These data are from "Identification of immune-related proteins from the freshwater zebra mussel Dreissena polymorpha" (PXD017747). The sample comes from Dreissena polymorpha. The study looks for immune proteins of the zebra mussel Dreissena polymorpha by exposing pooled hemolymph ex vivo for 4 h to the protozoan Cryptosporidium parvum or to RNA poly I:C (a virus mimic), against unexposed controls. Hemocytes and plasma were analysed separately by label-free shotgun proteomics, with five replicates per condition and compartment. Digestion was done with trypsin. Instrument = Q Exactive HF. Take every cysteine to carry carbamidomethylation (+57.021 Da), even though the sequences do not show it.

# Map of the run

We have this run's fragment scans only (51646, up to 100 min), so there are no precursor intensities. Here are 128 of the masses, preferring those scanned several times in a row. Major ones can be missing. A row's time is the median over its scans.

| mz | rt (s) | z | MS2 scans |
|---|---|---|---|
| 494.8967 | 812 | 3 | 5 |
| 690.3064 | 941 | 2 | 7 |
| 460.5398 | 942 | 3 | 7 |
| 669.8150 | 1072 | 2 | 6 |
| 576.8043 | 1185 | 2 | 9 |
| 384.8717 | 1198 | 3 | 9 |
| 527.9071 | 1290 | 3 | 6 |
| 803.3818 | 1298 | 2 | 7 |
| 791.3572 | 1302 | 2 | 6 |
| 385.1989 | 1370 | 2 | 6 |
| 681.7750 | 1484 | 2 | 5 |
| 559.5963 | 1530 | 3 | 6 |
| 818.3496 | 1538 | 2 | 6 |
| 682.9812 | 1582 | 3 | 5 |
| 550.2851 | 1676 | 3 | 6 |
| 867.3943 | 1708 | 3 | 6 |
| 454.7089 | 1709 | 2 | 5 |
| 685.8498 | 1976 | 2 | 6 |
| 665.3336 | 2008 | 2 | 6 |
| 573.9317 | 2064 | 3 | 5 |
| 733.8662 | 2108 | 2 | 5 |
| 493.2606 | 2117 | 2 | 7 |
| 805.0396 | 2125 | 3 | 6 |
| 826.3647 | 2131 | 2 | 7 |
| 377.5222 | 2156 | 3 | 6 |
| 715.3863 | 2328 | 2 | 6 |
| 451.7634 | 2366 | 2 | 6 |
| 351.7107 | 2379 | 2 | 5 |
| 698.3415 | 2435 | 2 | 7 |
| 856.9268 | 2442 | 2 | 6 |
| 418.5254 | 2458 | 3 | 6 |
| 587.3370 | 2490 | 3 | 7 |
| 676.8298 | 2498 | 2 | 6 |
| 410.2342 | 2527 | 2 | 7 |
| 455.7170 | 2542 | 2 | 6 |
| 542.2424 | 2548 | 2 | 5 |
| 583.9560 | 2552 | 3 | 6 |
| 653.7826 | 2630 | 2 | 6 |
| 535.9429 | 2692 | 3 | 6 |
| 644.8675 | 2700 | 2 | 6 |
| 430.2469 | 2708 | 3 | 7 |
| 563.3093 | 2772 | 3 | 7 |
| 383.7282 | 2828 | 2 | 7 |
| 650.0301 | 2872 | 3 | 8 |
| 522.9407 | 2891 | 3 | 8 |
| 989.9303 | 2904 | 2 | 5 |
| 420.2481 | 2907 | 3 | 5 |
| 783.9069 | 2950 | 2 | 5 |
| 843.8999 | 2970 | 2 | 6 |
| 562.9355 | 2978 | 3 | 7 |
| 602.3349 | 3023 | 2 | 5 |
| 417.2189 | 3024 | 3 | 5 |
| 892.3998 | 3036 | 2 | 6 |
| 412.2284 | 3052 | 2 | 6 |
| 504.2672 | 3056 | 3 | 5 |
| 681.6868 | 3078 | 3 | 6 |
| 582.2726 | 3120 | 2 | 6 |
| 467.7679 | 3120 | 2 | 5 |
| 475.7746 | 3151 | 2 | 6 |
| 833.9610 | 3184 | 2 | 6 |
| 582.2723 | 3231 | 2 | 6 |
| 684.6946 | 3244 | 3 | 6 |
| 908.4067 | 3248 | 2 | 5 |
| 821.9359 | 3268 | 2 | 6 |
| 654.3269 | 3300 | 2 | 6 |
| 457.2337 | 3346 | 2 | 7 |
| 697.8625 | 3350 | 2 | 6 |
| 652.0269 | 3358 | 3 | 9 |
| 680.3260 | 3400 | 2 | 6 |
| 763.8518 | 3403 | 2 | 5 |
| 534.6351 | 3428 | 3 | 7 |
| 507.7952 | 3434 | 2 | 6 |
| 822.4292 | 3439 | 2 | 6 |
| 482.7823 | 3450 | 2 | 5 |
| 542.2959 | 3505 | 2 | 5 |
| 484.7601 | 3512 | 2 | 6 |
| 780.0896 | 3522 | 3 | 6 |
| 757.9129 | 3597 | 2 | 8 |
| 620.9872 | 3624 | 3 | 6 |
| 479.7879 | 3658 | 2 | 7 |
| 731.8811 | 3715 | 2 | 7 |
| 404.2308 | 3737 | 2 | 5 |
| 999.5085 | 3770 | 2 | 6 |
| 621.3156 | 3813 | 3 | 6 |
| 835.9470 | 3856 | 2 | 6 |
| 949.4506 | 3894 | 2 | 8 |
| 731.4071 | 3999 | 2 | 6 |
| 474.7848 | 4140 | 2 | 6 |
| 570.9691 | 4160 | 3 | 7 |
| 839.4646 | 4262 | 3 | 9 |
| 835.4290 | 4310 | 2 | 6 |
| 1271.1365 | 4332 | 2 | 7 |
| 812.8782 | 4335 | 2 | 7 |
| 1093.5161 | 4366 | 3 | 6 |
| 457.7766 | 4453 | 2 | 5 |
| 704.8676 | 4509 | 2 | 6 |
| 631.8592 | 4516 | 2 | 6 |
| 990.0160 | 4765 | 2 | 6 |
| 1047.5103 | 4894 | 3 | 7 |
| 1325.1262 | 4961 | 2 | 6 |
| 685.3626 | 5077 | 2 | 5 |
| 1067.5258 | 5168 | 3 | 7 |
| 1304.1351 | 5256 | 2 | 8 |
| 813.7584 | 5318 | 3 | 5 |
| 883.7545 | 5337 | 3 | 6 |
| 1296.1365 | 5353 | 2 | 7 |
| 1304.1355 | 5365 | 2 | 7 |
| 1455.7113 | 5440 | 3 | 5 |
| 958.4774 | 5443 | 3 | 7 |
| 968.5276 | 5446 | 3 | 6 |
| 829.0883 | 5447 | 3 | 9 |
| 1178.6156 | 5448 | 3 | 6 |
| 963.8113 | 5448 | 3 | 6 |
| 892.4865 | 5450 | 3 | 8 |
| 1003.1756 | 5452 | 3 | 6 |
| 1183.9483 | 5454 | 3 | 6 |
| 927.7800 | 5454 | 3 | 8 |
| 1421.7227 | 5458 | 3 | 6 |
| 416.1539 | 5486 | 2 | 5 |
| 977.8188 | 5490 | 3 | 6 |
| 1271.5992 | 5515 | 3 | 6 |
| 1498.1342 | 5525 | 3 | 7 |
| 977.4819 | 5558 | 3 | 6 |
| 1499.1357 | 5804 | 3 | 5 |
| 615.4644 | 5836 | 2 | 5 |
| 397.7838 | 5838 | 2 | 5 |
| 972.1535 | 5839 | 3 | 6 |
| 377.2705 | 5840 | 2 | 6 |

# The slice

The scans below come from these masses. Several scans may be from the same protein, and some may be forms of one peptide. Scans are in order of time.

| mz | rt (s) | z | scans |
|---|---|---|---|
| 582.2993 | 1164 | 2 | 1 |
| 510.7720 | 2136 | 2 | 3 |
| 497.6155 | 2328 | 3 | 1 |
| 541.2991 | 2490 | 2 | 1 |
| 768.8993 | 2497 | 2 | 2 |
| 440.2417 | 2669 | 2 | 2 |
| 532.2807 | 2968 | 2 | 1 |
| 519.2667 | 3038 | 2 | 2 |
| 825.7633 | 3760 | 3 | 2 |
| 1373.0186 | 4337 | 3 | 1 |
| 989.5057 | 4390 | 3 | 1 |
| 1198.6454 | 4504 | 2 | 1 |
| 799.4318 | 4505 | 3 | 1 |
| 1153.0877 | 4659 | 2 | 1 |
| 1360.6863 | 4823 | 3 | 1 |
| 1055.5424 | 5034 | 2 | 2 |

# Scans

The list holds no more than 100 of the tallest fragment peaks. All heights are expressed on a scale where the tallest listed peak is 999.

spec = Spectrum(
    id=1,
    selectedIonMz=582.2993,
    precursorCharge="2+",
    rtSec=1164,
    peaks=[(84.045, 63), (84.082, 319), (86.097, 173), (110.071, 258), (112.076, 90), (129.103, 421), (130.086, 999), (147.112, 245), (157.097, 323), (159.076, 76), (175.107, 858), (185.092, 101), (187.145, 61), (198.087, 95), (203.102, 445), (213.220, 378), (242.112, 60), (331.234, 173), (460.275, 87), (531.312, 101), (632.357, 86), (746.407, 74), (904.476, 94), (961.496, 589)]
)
Call: TTGGTNTAEAIK, 0.99
Source protein: Uncharacterized protein (DPMN_176532, A0A9D4E9N2)
Assignments:
84.045,imm(E-H2O)
84.082,imm(K-NH3)
86.097,imm(L/I)
129.103,y1-H2O+
130.086,y1-NH3+
147.112,y1+
159.076,int. TG
175.107,a2+
185.092,b2-H2O+
203.102,b2+
242.112,b3-H2O+
331.234,y3+
460.275,y4+
531.312,y5+
632.357,y6+
746.407,y7+
904.476,y9+
961.496,y10+

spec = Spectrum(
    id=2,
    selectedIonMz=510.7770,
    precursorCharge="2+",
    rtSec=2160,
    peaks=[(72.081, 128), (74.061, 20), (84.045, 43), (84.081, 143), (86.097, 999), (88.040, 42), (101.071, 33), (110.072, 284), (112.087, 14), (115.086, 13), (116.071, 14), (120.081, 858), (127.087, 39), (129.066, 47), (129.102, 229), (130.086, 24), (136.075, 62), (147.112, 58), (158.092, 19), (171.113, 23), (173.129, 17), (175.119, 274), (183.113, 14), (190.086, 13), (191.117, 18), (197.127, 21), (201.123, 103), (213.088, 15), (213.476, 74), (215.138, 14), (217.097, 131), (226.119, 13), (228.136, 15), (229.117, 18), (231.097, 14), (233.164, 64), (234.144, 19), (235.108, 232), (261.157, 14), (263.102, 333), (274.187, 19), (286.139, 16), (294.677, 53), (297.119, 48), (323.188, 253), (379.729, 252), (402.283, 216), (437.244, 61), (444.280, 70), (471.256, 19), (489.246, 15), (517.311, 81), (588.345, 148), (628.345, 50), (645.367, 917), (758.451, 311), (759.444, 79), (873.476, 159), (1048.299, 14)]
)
Call: FDIGADKVR, 0.99
Source protein: Uncharacterized protein (DPMN_176532, A0A9D4E9N2)
Assignments:
72.081,imm(V)
84.081,imm(K-NH3)
86.097,imm(L/I)
88.040,imm(D)
101.071,int. GA-CO
112.087,imm(R-NH3)
120.081,imm(F)
129.066,int. GA
158.092,y1-NH3+
171.113,int. IG
175.119,y1+
201.123,int. DI-CO
229.117,int. DI
235.108,a2+
263.102,b2+
274.187,y2+
286.139,int. DIG
294.677,y5++
323.188,y6++
379.729,y7++
402.283,y3+
437.244,y8++
517.311,y4+
588.345,y5+
628.345,y6-NH3+
645.367,y6+
758.451,y7+
873.476,y8+

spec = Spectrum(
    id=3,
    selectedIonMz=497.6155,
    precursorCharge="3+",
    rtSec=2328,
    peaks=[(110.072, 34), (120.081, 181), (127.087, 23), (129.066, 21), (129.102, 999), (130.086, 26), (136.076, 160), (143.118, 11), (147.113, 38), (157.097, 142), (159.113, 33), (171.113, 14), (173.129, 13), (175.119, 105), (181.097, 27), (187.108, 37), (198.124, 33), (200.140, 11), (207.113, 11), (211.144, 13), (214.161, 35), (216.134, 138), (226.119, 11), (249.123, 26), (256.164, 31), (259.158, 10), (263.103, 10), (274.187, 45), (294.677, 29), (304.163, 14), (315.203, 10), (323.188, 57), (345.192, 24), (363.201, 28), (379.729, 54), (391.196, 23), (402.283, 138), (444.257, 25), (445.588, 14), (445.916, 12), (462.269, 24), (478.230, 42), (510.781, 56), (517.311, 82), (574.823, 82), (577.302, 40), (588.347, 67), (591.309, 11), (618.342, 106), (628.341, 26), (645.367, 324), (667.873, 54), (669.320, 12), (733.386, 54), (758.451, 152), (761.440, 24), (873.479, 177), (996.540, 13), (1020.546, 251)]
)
Against scan 2, the neutral mass is about 470.29 Da heavier. Shared peaks include scan 2's y4+, y5+, y5++, y6+, y6++, y7+, y7++ and y8+. Shifted by that mass: scan 2's b2+ to 733.386 (b7+ here).
Call: GVVSKFDIGADKVR, 0.99
Source protein: Uncharacterized protein (DPMN_176532, A0A9D4E9N2)
Assignments:
120.081,imm(F)
129.066,int. GA
129.102,a2+
143.118,int. IG-CO
157.097,b2+
159.113,int. VS-CO
171.113,int. IG
175.119,y1+
187.108,int. VS
198.124,int. SK-H2O
216.134,int. SK
256.164,b3+
259.158,y4++
263.103,int. FD
274.187,y2+
294.677,y5++
315.203,int. VSK
323.188,y6++
345.192,int. SKF-H2O
363.201,int. SKF
379.729,y7++
391.196,int. KFD
402.283,y3+
445.588,y12+++
462.269,int. VSKF
478.230,int. SKFD
510.781,y9++
517.311,y4+
574.823,y10++
588.347,y5+
618.342,y11++
628.341,y6-NH3+
645.367,y6+
667.873,y12++
733.386,b7+
758.451,y7+
873.479,y8+
1020.546,y9+

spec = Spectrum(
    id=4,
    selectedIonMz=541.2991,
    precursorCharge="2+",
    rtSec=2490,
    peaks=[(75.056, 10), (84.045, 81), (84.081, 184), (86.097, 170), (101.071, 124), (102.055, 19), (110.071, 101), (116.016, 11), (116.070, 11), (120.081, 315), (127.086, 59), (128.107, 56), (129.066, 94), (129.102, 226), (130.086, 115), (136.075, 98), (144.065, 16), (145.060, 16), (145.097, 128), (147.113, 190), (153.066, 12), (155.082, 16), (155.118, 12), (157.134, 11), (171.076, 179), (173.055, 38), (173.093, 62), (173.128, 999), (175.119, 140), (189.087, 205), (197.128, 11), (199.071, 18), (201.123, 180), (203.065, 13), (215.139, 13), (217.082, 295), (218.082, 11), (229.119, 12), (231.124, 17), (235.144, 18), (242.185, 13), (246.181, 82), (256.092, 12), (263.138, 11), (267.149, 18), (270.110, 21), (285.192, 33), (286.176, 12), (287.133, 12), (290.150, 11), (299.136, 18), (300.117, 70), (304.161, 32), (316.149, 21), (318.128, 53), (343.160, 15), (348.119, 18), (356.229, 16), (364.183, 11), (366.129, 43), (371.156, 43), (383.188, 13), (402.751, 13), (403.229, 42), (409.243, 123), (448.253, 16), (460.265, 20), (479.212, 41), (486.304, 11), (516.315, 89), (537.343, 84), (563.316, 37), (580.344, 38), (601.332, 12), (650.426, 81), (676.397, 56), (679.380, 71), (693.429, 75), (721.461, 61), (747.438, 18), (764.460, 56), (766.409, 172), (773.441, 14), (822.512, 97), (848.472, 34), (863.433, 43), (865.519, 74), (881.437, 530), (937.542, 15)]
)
Call: TDTALK[Carbamyl]YVK, 0.90
Source protein: Uncharacterized protein (DPMN_176532, A0A9D4E9N2)
Assignments:
84.081,imm(K-NH3)
86.097,imm(L/I)
129.102,y1-H2O+
130.086,y1-NH3+
136.075,imm(Y)
147.113,y1+
189.087,a2+
199.071,b2-H2O+
217.082,b2+
246.181,y2+
286.176,int. TAL
300.117,b3-H2O+
318.128,b3+
356.229,int. ALK[Carbamyl]
371.156,b4-H2O+
409.243,y3+
448.253,int. LK[Carbamyl]Y
563.316,y4-NH3+
580.344,y4+
676.397,y5-NH3+
693.429,y5+
747.438,y6-NH3+
764.460,y6+
865.519,y7+

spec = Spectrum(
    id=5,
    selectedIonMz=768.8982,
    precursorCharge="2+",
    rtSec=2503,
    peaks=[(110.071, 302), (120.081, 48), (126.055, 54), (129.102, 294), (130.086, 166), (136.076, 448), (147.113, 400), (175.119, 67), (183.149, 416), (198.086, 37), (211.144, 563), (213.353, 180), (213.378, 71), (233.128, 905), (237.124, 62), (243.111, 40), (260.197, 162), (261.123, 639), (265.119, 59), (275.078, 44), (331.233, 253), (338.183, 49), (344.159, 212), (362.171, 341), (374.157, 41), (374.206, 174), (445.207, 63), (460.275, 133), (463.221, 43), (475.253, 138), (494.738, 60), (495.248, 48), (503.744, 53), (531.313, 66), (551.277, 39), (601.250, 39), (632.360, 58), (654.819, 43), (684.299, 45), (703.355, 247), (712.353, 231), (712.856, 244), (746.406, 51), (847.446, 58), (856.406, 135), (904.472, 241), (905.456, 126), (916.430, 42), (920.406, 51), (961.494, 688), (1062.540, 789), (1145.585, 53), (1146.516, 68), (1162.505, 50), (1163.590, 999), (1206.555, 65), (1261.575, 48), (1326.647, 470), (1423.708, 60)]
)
Against scan 1, the neutral mass is about 373.20 Da heavier. Recurring here: scan 1's y1+, y3+, y4+, y5+, y6+, y7+, y9+ and y10+.
Call: IPYTTGGTNTAEAIK, 0.99
Source protein: Uncharacterized protein (DPMN_176532, A0A9D4E9N2)
Assignments:
129.102,y1-H2O+
130.086,y1-NH3+
136.076,imm(Y)
147.113,y1+
183.149,a2+
211.144,b2+
233.128,int. PY-CO
237.124,int. YT-CO
260.197,y2+
261.123,int. PY
265.119,int. YT
331.233,y3+
344.159,int. PYT-H2O
362.171,int. PYT
374.206,b3+
460.275,y4+
463.221,int. PYTT
475.253,b4+
531.313,y5+
632.360,y6+
654.819,y13-H2O++
703.355,y14-H2O++
712.353,y14++
712.856,y14++ M+1
746.406,y7+
847.446,y8+
904.472,y9+
961.494,y10+
1062.540,y11+
1145.585,y12-H2O+
1163.590,y12+
1206.555,b12+
1326.647,y13+
1423.708,y14+

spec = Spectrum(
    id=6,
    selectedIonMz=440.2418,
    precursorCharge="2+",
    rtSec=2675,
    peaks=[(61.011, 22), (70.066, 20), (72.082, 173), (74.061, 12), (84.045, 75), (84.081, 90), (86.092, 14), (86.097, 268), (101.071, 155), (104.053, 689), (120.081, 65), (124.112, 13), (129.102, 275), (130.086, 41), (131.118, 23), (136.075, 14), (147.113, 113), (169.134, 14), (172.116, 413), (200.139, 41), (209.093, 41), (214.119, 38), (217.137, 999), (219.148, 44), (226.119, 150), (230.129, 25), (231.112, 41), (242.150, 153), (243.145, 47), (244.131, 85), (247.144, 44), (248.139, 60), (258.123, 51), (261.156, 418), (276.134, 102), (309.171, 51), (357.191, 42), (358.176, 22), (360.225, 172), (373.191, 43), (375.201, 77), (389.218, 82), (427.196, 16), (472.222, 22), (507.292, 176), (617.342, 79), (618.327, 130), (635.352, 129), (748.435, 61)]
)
Call: MLQFVNK, 0.99
Source protein: Uncharacterized protein (DPMN_176532, A0A9D4E9N2)
Assignments:
72.082,imm(V)
84.045,imm(Q-NH3)
84.081,imm(K-NH3)
86.097,imm(L/I)
101.071,imm(Q)
104.053,imm(M)
120.081,imm(F)
129.102,y1-H2O+
130.086,y1-NH3+
147.113,y1+
214.119,int. VN
217.137,a2+
219.148,int. FV-CO
242.150,int. LQ
243.145,y2-H2O+
244.131,y2-NH3+
247.144,int. FV
248.139,int. QF-CO
261.156,y2+
276.134,int. QF
360.225,y3+
373.191,b3+
375.201,int. QFV
389.218,int. LQF
507.292,y4+
618.327,y5-NH3+
635.352,y5+
748.435,y6+

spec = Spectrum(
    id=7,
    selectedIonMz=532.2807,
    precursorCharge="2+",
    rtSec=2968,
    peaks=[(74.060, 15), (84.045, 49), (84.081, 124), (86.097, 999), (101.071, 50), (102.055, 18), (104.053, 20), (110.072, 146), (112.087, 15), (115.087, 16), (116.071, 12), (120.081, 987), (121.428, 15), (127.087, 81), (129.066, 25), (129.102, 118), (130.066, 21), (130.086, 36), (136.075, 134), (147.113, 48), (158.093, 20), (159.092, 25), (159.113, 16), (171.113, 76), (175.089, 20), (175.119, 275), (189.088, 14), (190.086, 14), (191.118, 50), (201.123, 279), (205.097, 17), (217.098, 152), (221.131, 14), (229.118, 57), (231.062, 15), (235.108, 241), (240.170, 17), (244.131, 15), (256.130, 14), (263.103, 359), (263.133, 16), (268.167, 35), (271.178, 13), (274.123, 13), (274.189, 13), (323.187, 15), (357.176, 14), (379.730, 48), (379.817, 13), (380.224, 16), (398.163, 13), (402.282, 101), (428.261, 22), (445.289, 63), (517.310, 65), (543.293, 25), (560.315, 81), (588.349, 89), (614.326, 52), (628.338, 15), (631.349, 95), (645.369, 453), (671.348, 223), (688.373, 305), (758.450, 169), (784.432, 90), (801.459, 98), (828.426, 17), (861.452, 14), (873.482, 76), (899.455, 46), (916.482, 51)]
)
Relative to scan 2, the neutral mass is about 43.01 Da heavier. Recurring here: that scan's b2+, y1+ and y2+. Moved by the same mass: scan 2's y3+ to 445.289, y4+ to 560.315, y5+ to 631.349, y6+ to 688.373, y7+ to 801.459.
Call: FDIGADK[Carbamyl]VR, 0.90
Source protein: Uncharacterized protein (DPMN_176532, A0A9D4E9N2)
Assignments:
86.097,imm(L/I)
101.071,int. GA-CO
112.087,imm(R-NH3)
120.081,imm(F)
129.066,int. GA
158.093,y1-NH3+
171.113,int. IG
175.119,y1+
201.123,int. DI-CO
229.118,int. DI
235.108,a2+
263.103,b2+
271.178,int. K[Carbamyl]V
274.189,y2+
357.176,int. DIGA
428.261,y3-NH3+
445.289,y3+
543.293,y4-NH3+
560.315,y4+
614.326,y5-NH3+
631.349,y5+
671.348,y6-NH3+
688.373,y6+
784.432,y7-NH3+
801.459,y7+
899.455,y8-NH3+
916.482,y8+

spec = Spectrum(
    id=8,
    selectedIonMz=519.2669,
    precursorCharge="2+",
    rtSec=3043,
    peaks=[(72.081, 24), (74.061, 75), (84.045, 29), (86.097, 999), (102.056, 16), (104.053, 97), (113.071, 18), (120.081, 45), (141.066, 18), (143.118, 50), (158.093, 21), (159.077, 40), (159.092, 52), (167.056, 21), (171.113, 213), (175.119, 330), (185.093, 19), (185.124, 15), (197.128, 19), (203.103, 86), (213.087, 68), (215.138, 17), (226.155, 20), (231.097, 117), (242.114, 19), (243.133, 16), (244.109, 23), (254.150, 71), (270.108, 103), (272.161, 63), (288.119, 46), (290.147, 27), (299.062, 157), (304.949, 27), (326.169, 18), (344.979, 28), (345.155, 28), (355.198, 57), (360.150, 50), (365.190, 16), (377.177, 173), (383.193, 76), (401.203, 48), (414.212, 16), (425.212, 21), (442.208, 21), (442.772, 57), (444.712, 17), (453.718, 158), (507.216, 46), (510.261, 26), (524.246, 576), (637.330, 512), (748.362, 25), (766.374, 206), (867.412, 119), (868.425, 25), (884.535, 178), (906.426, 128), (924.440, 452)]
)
Call: IGTEIFSDR, 0.99
Source protein: Uncharacterized protein (DPMN_176532, A0A9D4E9N2)
Assignments:
74.061,imm(T)
84.045,imm(E-H2O)
86.097,imm(L/I)
102.056,imm(E)
120.081,imm(F)
141.066,int. GT-H2O
143.118,a2+
158.093,y1-NH3+
159.077,int. GT
171.113,b2+
175.119,y1+
203.103,int. TE-CO
213.087,int. TE-H2O
215.138,int. EI-CO
231.097,int. TE
243.133,int. EI
254.150,b3-H2O+
270.108,int. GTE-H2O
272.161,b3+
288.119,int. GTE
290.147,y2+
360.150,y3-NH3+
377.177,y3+
383.193,b4-H2O+
401.203,b4+
425.212,y7-H2O++
453.718,y8-H2O++
507.216,y4-NH3+
510.261,precursor-H2O++
524.246,y4+
637.330,y5+
748.362,y6-H2O+
766.374,y6+
906.426,y8-H2O+
924.440,y8+

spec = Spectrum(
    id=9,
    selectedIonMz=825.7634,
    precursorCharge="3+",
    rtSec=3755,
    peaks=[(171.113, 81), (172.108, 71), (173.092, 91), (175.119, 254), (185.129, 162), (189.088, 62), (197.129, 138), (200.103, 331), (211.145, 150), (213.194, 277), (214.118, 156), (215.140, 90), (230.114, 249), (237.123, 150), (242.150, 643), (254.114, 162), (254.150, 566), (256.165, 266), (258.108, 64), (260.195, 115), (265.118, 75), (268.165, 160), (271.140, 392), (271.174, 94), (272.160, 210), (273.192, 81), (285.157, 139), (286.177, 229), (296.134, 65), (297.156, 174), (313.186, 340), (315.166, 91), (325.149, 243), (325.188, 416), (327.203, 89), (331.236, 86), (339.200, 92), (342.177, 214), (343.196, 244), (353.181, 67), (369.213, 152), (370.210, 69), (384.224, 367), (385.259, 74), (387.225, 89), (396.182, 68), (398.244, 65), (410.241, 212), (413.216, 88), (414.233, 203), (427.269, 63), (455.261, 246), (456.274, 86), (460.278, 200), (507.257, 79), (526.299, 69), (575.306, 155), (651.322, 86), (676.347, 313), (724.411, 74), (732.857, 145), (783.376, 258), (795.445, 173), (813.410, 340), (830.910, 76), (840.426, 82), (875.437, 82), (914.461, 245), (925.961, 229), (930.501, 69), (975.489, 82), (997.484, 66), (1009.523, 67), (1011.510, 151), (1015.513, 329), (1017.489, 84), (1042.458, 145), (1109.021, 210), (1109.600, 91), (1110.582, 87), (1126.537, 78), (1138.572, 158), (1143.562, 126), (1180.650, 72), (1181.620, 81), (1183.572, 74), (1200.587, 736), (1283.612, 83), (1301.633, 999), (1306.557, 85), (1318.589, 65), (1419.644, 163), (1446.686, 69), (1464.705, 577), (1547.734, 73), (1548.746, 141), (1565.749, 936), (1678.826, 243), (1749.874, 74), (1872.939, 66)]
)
Call: AAIQAAVTAITYTGQTTHTDEAIK, 0.99
Source protein: Uncharacterized protein (DPMN_176532, A0A9D4E9N2)
Assignments:
171.113,int. AV
172.108,int. QA-CO
173.092,int. TA
185.129,int. AI
197.129,int. IT-H2O
200.103,int. QA
215.140,int. IT
230.114,int. QT
237.123,int. TY-CO
242.150,int. IQ
254.150,int. AVT-H2O
256.165,b3+
260.195,y2+
265.118,int. TY
268.165,int. TAI-H2O
271.140,int. QAA
272.160,int. AVT
286.177,int. TAI
313.186,int. AIQ
331.236,y3+
343.196,int. AAVT
370.210,int. QAAV
384.224,b4+
387.225,int. TAIT
427.269,a5+
455.261,b5+
460.278,y4+
526.299,b6+
575.306,y5+
651.322,y12++
676.347,y6+
732.857,y13++
783.376,y14++
813.410,y7+
830.910,y15-H2O++
875.437,y16++
914.461,y8+
925.961,y17++
975.489,y18++
997.484,y9-H2O+
1015.513,y9+
1126.537,y10-NH3+
1143.562,y10+
1183.572,y11-NH3+
1200.587,y11+
1283.612,y12-H2O+
1301.633,y12+
1446.686,y13-H2O+
1464.705,y13+
1547.734,y14-H2O+
1565.749,y14+
1678.826,y15+
1749.874,y16+

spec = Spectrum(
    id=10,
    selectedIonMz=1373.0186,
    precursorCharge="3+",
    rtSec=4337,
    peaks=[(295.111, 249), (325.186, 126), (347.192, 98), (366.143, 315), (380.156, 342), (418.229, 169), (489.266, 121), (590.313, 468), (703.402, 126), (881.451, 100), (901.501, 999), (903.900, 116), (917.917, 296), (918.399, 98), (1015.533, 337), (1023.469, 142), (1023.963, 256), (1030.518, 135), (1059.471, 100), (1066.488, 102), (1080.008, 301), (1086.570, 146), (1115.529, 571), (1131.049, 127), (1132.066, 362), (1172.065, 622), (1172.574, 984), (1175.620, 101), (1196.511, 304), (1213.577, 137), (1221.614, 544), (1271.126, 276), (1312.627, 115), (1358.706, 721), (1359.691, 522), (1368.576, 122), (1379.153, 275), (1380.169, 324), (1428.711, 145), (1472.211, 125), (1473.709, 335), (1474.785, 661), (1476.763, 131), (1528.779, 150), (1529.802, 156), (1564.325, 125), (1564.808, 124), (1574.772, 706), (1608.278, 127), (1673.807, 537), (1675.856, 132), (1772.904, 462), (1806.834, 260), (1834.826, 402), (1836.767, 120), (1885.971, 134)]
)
Call: YMATDSFTAAHGDRPNVPNIAIVVTDGQSANPTLTAAEAK via the M+2 peak, 0.99
Source protein: Uncharacterized protein (DPMN_176532, A0A9D4E9N2)
Assignments:
295.111,b2+
325.186,int. PNI
347.192,y3+
366.143,b3+
418.229,y4+
489.266,y5+
590.313,y6+
703.402,y7+
901.501,y9+
917.917,b17++
1015.533,y10+
1023.469,b19++
1023.963,b19++ M+1
1080.008,b20++
1086.570,y11+
1115.529,b21++
1172.065,b22++
1172.574,b22++ M+1
1196.511,b11+
1221.614,b23++
1271.126,b24++
1312.627,b25-H2O++
1358.706,y14+
1368.576,b13+
1379.153,b26++
1473.709,y15+
1528.779,y30++
1564.325,y31++
1574.772,y16+
1673.807,y17+
1772.904,y18+
1806.834,a17+
1834.826,b17+
1885.971,y19+

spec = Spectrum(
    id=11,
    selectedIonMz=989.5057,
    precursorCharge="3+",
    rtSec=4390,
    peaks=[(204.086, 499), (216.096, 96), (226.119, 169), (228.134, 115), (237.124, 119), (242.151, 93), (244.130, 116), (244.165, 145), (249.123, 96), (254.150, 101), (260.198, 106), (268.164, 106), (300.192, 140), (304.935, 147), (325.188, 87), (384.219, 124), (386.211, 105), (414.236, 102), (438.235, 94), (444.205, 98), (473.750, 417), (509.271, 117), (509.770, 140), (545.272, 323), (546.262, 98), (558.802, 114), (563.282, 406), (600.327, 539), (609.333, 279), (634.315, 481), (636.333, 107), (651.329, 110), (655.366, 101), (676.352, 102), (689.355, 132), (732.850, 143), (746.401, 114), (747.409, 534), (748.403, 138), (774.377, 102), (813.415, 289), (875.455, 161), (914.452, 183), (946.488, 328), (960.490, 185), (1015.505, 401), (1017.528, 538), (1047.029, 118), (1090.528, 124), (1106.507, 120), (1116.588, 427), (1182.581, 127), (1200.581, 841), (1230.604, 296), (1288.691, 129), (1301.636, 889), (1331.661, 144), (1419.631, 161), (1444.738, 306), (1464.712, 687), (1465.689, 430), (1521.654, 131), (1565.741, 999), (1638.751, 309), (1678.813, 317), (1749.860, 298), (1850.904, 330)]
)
Against scan 9, this peptide measures about 491.23 Da heavier. The peaks in common include scan 9's y11+, y12+, y12++, y13+, y13++, y14+, y15+ and y16+. Moved by the same mass: that scan's b3+ to 747.409 (b7+ here), b4+ to 875.455 (b8+ here), b5+ to 946.488 (b9+ here), b6+ to 1017.528 (b10+ here).
Call: FTDKAAIQAAVTAITYTGQTTHTDEAIK, 0.99
Source protein: Uncharacterized protein (DPMN_176532, A0A9D4E9N2)
Assignments:
242.151,int. IQ
244.130,int. DK
249.123,b2+
260.198,y2+
438.235,b8++
473.750,b9++
509.271,b10++
509.770,b10++ M+1
545.272,b5-H2O+
546.262,b5-NH3+
558.802,b11++
563.282,b5+
600.327,b12-H2O++
609.333,b12++
634.315,b6+
636.333,b13-NH3++
651.329,y12++
676.352,y6+
732.850,y13++
747.409,b7+
774.377,y14-H2O++
813.415,y7+
875.455,b8+
914.452,y8+
946.488,b9+
1015.505,y9+
1017.528,b10+
1116.588,b11+
1182.581,y11-H2O+
1200.581,y11+
1288.691,b13+
1301.636,y12+
1464.712,y13+
1565.741,y14+
1678.813,y15+
1749.860,y16+
1850.904,y17+

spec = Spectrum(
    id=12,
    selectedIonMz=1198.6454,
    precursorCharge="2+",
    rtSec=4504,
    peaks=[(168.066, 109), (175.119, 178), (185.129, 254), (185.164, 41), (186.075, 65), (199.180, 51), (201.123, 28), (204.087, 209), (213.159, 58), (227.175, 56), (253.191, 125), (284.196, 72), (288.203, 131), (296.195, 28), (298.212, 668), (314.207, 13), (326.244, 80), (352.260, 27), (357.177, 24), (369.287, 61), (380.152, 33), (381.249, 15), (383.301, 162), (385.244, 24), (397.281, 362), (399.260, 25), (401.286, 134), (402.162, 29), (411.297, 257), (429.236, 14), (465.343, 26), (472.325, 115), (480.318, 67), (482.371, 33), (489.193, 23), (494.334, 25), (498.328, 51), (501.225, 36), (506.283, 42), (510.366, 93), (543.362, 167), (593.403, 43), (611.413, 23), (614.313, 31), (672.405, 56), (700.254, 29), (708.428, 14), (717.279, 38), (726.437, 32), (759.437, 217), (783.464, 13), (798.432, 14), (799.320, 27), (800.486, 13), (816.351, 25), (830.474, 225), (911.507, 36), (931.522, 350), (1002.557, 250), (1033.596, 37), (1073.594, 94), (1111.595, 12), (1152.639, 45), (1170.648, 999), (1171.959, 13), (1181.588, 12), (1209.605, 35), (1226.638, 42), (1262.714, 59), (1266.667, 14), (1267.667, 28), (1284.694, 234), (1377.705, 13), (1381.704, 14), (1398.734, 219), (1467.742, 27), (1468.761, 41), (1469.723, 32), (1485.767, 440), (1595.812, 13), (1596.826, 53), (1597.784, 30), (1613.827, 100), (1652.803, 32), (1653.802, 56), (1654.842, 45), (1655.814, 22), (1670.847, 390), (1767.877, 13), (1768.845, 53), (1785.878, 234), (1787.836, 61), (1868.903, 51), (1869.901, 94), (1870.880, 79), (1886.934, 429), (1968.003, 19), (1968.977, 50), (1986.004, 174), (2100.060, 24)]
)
Call: IAIIVTDGQSNNPAATASEAALLR, 0.99
Source protein: Uncharacterized protein (DPMN_176532, A0A9D4E9N2)
Assignments:
175.119,y1+
185.129,b2+
185.164,int. IV-CO
199.180,int. II-CO
201.123,int. VT
213.159,int. IV
227.175,int. II
288.203,y2+
296.195,int. IVT-H2O
298.212,b3+
314.207,int. IVT
326.244,int. IIV
383.301,a4+
397.281,int. AIIV
401.286,y3+
402.162,int. TDGQ
411.297,b4+
429.236,int. IVTD
472.325,y4+
482.371,a5+
510.366,b5+
543.362,y5+
593.403,b6-H2O+
611.413,b6+
672.405,y6+
708.428,b7-H2O+
726.437,b7+
759.437,y7+
783.464,b8+
830.474,y8+
931.522,y9+
1002.557,y10+
1073.594,y11+
1152.639,y12-H2O+
1170.648,y12+
1209.605,b12-NH3+
1226.638,b12+
1267.667,y13-NH3+
1284.694,y13+
1377.705,b14-NH3+
1381.704,y14-NH3+
1398.734,y14+
1485.767,y15+
1595.812,y16-H2O+
1613.827,y16+
1670.847,y17+
1767.877,y18-H2O+
1768.845,y18-NH3+
1785.878,y18+
1868.903,y19-H2O+
1869.901,y19-NH3+
1886.934,y19+
1968.977,y20-NH3+
1986.004,y20+

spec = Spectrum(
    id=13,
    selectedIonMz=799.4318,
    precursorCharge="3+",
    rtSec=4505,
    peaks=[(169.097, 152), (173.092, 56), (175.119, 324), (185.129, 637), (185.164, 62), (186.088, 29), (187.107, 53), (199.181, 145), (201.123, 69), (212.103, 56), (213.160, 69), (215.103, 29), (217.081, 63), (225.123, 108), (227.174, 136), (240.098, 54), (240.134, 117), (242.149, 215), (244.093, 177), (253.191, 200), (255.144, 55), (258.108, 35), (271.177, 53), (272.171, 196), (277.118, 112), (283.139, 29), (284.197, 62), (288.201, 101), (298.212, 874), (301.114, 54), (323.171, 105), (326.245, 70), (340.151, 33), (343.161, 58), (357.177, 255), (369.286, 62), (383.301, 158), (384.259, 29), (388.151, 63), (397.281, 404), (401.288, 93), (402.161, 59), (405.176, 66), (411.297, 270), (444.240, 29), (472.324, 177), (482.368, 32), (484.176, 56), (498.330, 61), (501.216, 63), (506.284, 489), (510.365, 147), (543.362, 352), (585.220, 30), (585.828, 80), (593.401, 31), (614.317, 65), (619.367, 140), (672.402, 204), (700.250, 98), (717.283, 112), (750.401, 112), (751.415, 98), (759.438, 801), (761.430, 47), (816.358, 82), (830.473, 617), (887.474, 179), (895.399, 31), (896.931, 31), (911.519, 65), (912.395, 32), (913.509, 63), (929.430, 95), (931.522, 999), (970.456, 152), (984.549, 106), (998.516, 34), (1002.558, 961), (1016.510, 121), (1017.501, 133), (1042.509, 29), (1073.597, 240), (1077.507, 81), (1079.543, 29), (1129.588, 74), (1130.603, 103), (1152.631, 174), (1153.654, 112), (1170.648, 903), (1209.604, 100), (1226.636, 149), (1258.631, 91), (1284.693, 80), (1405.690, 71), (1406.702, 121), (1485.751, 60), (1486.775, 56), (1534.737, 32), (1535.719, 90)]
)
The same neutral mass as scan 12, at another charge and at about the same time. Recurring here: that scan's y6+, y7+, y8+, y9+, y10+, y11+, y12+ and y13+.
Call: IAIIVTDGQSNNPAATASEAALLR, 0.99
Source protein: Uncharacterized protein (DPMN_176532, A0A9D4E9N2)
Assignments:
169.097,int. PA
173.092,int. AT
175.119,y1+
185.129,b2+
185.164,int. IV-CO
186.088,int. GQ
199.181,int. II-CO
201.123,int. VT
212.103,int. NP
213.160,int. IV
217.081,int. TD
227.174,int. II
240.134,int. PAA
271.177,y2-NH3+
283.139,int. NPA
288.201,y2+
298.212,b3+
301.114,int. DGQ
326.245,int. IIV
383.301,a4+
384.259,y3-NH3+
397.281,int. AIIV
401.288,y3+
402.161,int. TDGQ
411.297,b4+
472.324,y4+
482.368,a5+
510.365,b5+
543.362,y5+
585.828,y12++
593.401,b6-H2O+
672.402,y6+
759.438,y7+
830.473,y8+
911.519,b9+
913.509,y9-H2O+
931.522,y9+
984.549,y10-H2O+
1002.558,y10+
1073.597,y11+
1152.631,y12-H2O+
1170.648,y12+
1209.604,b12-NH3+
1226.636,b12+
1284.693,y13+
Probable co-eluting peptide: IAVGSDADIVIWDPK (2+), giving b3+ 284.197, b7+ 614.317, y11+ 1258.631, y14+ 1485.751

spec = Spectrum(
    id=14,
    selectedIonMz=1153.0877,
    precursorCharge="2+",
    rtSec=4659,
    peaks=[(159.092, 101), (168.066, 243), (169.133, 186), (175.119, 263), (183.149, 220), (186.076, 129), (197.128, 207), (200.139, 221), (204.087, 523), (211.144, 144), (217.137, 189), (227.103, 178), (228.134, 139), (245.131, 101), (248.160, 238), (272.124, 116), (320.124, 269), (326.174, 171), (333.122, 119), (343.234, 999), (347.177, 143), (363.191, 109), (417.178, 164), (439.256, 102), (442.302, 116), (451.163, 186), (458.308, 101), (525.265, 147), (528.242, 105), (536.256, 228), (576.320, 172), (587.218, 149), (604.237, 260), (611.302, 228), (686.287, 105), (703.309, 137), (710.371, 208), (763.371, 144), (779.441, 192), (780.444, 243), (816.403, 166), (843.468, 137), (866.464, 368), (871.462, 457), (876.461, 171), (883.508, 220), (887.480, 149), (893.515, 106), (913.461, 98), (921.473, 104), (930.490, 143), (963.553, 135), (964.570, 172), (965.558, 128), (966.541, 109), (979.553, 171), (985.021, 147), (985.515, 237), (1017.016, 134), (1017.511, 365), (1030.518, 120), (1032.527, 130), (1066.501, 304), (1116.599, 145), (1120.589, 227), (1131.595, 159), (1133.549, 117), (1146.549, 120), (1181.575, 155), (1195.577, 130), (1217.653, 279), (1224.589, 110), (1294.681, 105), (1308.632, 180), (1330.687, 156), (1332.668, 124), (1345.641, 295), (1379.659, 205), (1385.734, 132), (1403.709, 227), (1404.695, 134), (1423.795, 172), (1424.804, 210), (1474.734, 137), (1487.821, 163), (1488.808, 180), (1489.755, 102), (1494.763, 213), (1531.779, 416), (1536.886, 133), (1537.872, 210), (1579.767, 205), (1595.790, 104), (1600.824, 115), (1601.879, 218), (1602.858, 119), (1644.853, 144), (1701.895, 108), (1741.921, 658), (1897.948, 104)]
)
Call: MIDGFPIGAADTHIGVVTFDTK, 0.90
Source protein: Uncharacterized protein (DPMN_176532, A0A9D4E9N2)
Assignments:
217.137,a2+
245.131,b2+
248.160,y2+
320.124,int. DGF
363.191,y3+
417.178,b4+
525.265,int. PIGAAD
611.302,y5+
710.371,y6+
866.464,y8+
871.462,y17++
979.553,y9+
1116.599,y10+
1217.653,y11+
1332.668,y12+
1403.709,y13+
1474.734,y14+
1531.779,y15+
1595.790,b16+
1644.853,y16+
1741.921,y17+

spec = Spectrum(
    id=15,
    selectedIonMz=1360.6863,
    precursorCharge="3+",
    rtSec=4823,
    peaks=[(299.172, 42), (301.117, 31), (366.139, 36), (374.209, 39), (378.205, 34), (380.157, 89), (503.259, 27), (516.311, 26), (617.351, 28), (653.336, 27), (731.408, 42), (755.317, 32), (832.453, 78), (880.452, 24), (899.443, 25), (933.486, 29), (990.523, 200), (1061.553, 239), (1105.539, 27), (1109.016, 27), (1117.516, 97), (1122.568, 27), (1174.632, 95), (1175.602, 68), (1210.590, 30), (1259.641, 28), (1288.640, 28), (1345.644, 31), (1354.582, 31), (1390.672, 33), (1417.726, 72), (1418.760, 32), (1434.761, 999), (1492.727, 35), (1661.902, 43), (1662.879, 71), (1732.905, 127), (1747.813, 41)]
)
Call: TYIQFNLNQHMTQQSVDNAIANIPYIAGTTNTGQALK via the M+1 peak, 0.95
Source protein: Uncharacterized protein (DPMN_176532, A0A9D4E9N2)
Assignments:
299.172,int. NAI
301.117,int. DNA
374.209,int. IPY
378.205,b3+
503.259,int. IQFN
516.311,y5+
617.351,y6+
653.336,b5+
731.408,y7+
832.453,y8+
880.452,b7+
933.486,y9+
990.523,y10+
1061.553,y11+
1105.539,b9-NH3+
1109.016,b19-NH3++
1117.516,b19++
1122.568,b9+
1174.632,y12+
1259.641,b10+
1390.672,b11+
1417.726,y14-NH3+
1434.761,y14+
1661.902,y16+
1732.905,y17+
1747.813,b14+

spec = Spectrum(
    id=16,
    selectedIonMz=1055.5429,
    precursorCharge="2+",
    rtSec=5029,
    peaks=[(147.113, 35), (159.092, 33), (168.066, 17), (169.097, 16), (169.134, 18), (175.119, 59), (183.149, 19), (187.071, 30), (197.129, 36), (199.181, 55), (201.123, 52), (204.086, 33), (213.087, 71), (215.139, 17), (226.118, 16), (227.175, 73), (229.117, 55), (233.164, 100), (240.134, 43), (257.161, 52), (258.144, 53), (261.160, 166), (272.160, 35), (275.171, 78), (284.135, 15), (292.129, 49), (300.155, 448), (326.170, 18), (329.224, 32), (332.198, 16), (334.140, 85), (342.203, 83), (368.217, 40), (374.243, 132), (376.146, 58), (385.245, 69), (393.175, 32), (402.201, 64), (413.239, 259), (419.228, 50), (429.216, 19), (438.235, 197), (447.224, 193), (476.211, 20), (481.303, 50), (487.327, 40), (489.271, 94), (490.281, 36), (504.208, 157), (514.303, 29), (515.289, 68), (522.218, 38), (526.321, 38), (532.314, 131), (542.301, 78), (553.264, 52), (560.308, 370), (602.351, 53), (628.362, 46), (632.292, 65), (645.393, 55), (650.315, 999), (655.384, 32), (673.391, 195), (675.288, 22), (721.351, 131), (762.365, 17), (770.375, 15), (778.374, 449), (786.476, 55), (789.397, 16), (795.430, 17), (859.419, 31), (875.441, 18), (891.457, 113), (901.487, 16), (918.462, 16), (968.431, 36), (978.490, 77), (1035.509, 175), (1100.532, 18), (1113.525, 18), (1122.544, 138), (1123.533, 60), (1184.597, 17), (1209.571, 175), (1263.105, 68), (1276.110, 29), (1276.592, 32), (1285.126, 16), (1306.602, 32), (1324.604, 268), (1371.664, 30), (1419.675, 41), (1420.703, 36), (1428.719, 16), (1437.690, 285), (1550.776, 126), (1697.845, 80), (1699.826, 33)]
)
Call: ADILFILDSSGSIGAPDYQK, 0.99
Source protein: Uncharacterized protein (DPMN_176532, A0A9D4E9N2)
Assignments:
147.113,y1+
169.097,int. AP
187.071,b2+
199.181,int. IL-CO
201.123,int. SI
213.087,int. PD
226.118,int. GAP
227.175,int. IL
229.117,int. DI
233.164,int. LF-CO
257.161,y2-H2O+
258.144,y2-NH3+
261.160,int. LF
272.160,a3+
275.171,y2+
292.129,int. YQ
300.155,b3+
342.203,int. DIL
374.243,int. ILF
385.245,a4+
413.239,b4+
438.235,y3+
487.327,int. ILFI
489.271,int. DILF
504.208,int. PDYQ
532.314,a5+
542.301,b5-H2O+
553.264,y4+
560.308,b5+
645.393,a6+
650.315,y5+
655.384,b6-H2O+
673.391,b6+
721.351,y6+
778.374,y7+
786.476,b7+
891.457,y8+
978.490,y9+
1035.509,y10+
1122.544,y11+
1209.571,y12+
1306.602,y13-H2O+
1324.604,y13+
1419.675,y14-H2O+
1437.690,y14+
1550.776,y15+
1697.845,y16+

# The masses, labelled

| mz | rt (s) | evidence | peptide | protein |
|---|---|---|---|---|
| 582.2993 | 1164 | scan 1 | TTGGTNTAEAIK | Uncharacterized protein (A0A9D4E9N2) |
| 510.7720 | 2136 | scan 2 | FDIGADKVR | Uncharacterized protein (A0A9D4E9N2) |
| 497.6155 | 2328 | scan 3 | GVVSKFDIGADKVR | Uncharacterized protein (A0A9D4E9N2) |
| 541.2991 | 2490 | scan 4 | TDTALK[Carbamyl]YVK | Uncharacterized protein (A0A9D4E9N2) |
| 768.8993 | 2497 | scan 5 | IPYTTGGTNTAEAIK | Uncharacterized protein (A0A9D4E9N2) |
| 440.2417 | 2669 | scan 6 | MLQFVNK | Uncharacterized protein (A0A9D4E9N2) |
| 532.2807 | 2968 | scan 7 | FDIGADK[Carbamyl]VR | Uncharacterized protein (A0A9D4E9N2) |
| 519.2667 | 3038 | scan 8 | IGTEIFSDR | Uncharacterized protein (A0A9D4E9N2) |
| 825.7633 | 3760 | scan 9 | AAIQAAVTAITYTGQTTHTDEAIK | Uncharacterized protein (A0A9D4E9N2) |
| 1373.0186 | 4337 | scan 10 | YMATDSFTAAHGDRPNVPNIAIVVTDGQSANPTLTAAEAK via the M+2 peak | Uncharacterized protein (A0A9D4E9N2) |
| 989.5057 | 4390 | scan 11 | FTDKAAIQAAVTAITYTGQTTHTDEAIK | Uncharacterized protein (A0A9D4E9N2) |
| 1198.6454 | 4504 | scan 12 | IAIIVTDGQSNNPAATASEAALLR | Uncharacterized protein (A0A9D4E9N2) |
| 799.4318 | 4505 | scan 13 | IAIIVTDGQSNNPAATASEAALLR | Uncharacterized protein (A0A9D4E9N2) |
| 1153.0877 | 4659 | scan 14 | MIDGFPIGAADTHIGVVTFDTK | Uncharacterized protein (A0A9D4E9N2) |
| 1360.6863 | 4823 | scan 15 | TYIQFNLNQHMTQQSVDNAIANIPYIAGTTNTGQALK via the M+1 peak | Uncharacterized protein (A0A9D4E9N2) |
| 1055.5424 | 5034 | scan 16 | ADILFILDSSGSIGAPDYQK | Uncharacterized protein (A0A9D4E9N2) |

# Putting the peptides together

- Scans 1, 2, 3, 4, 5, 6, 7, 8, 9, 10, 11, 12, 13, 14, 15 and 16: 14 peptides of Uncharacterized protein (DPMN_176532, A0A9D4E9N2). These scans cover residues 114-122, 322-350, 360-387, 407-430, 576-630, 703-722 and 729-788 of its 1687 residues.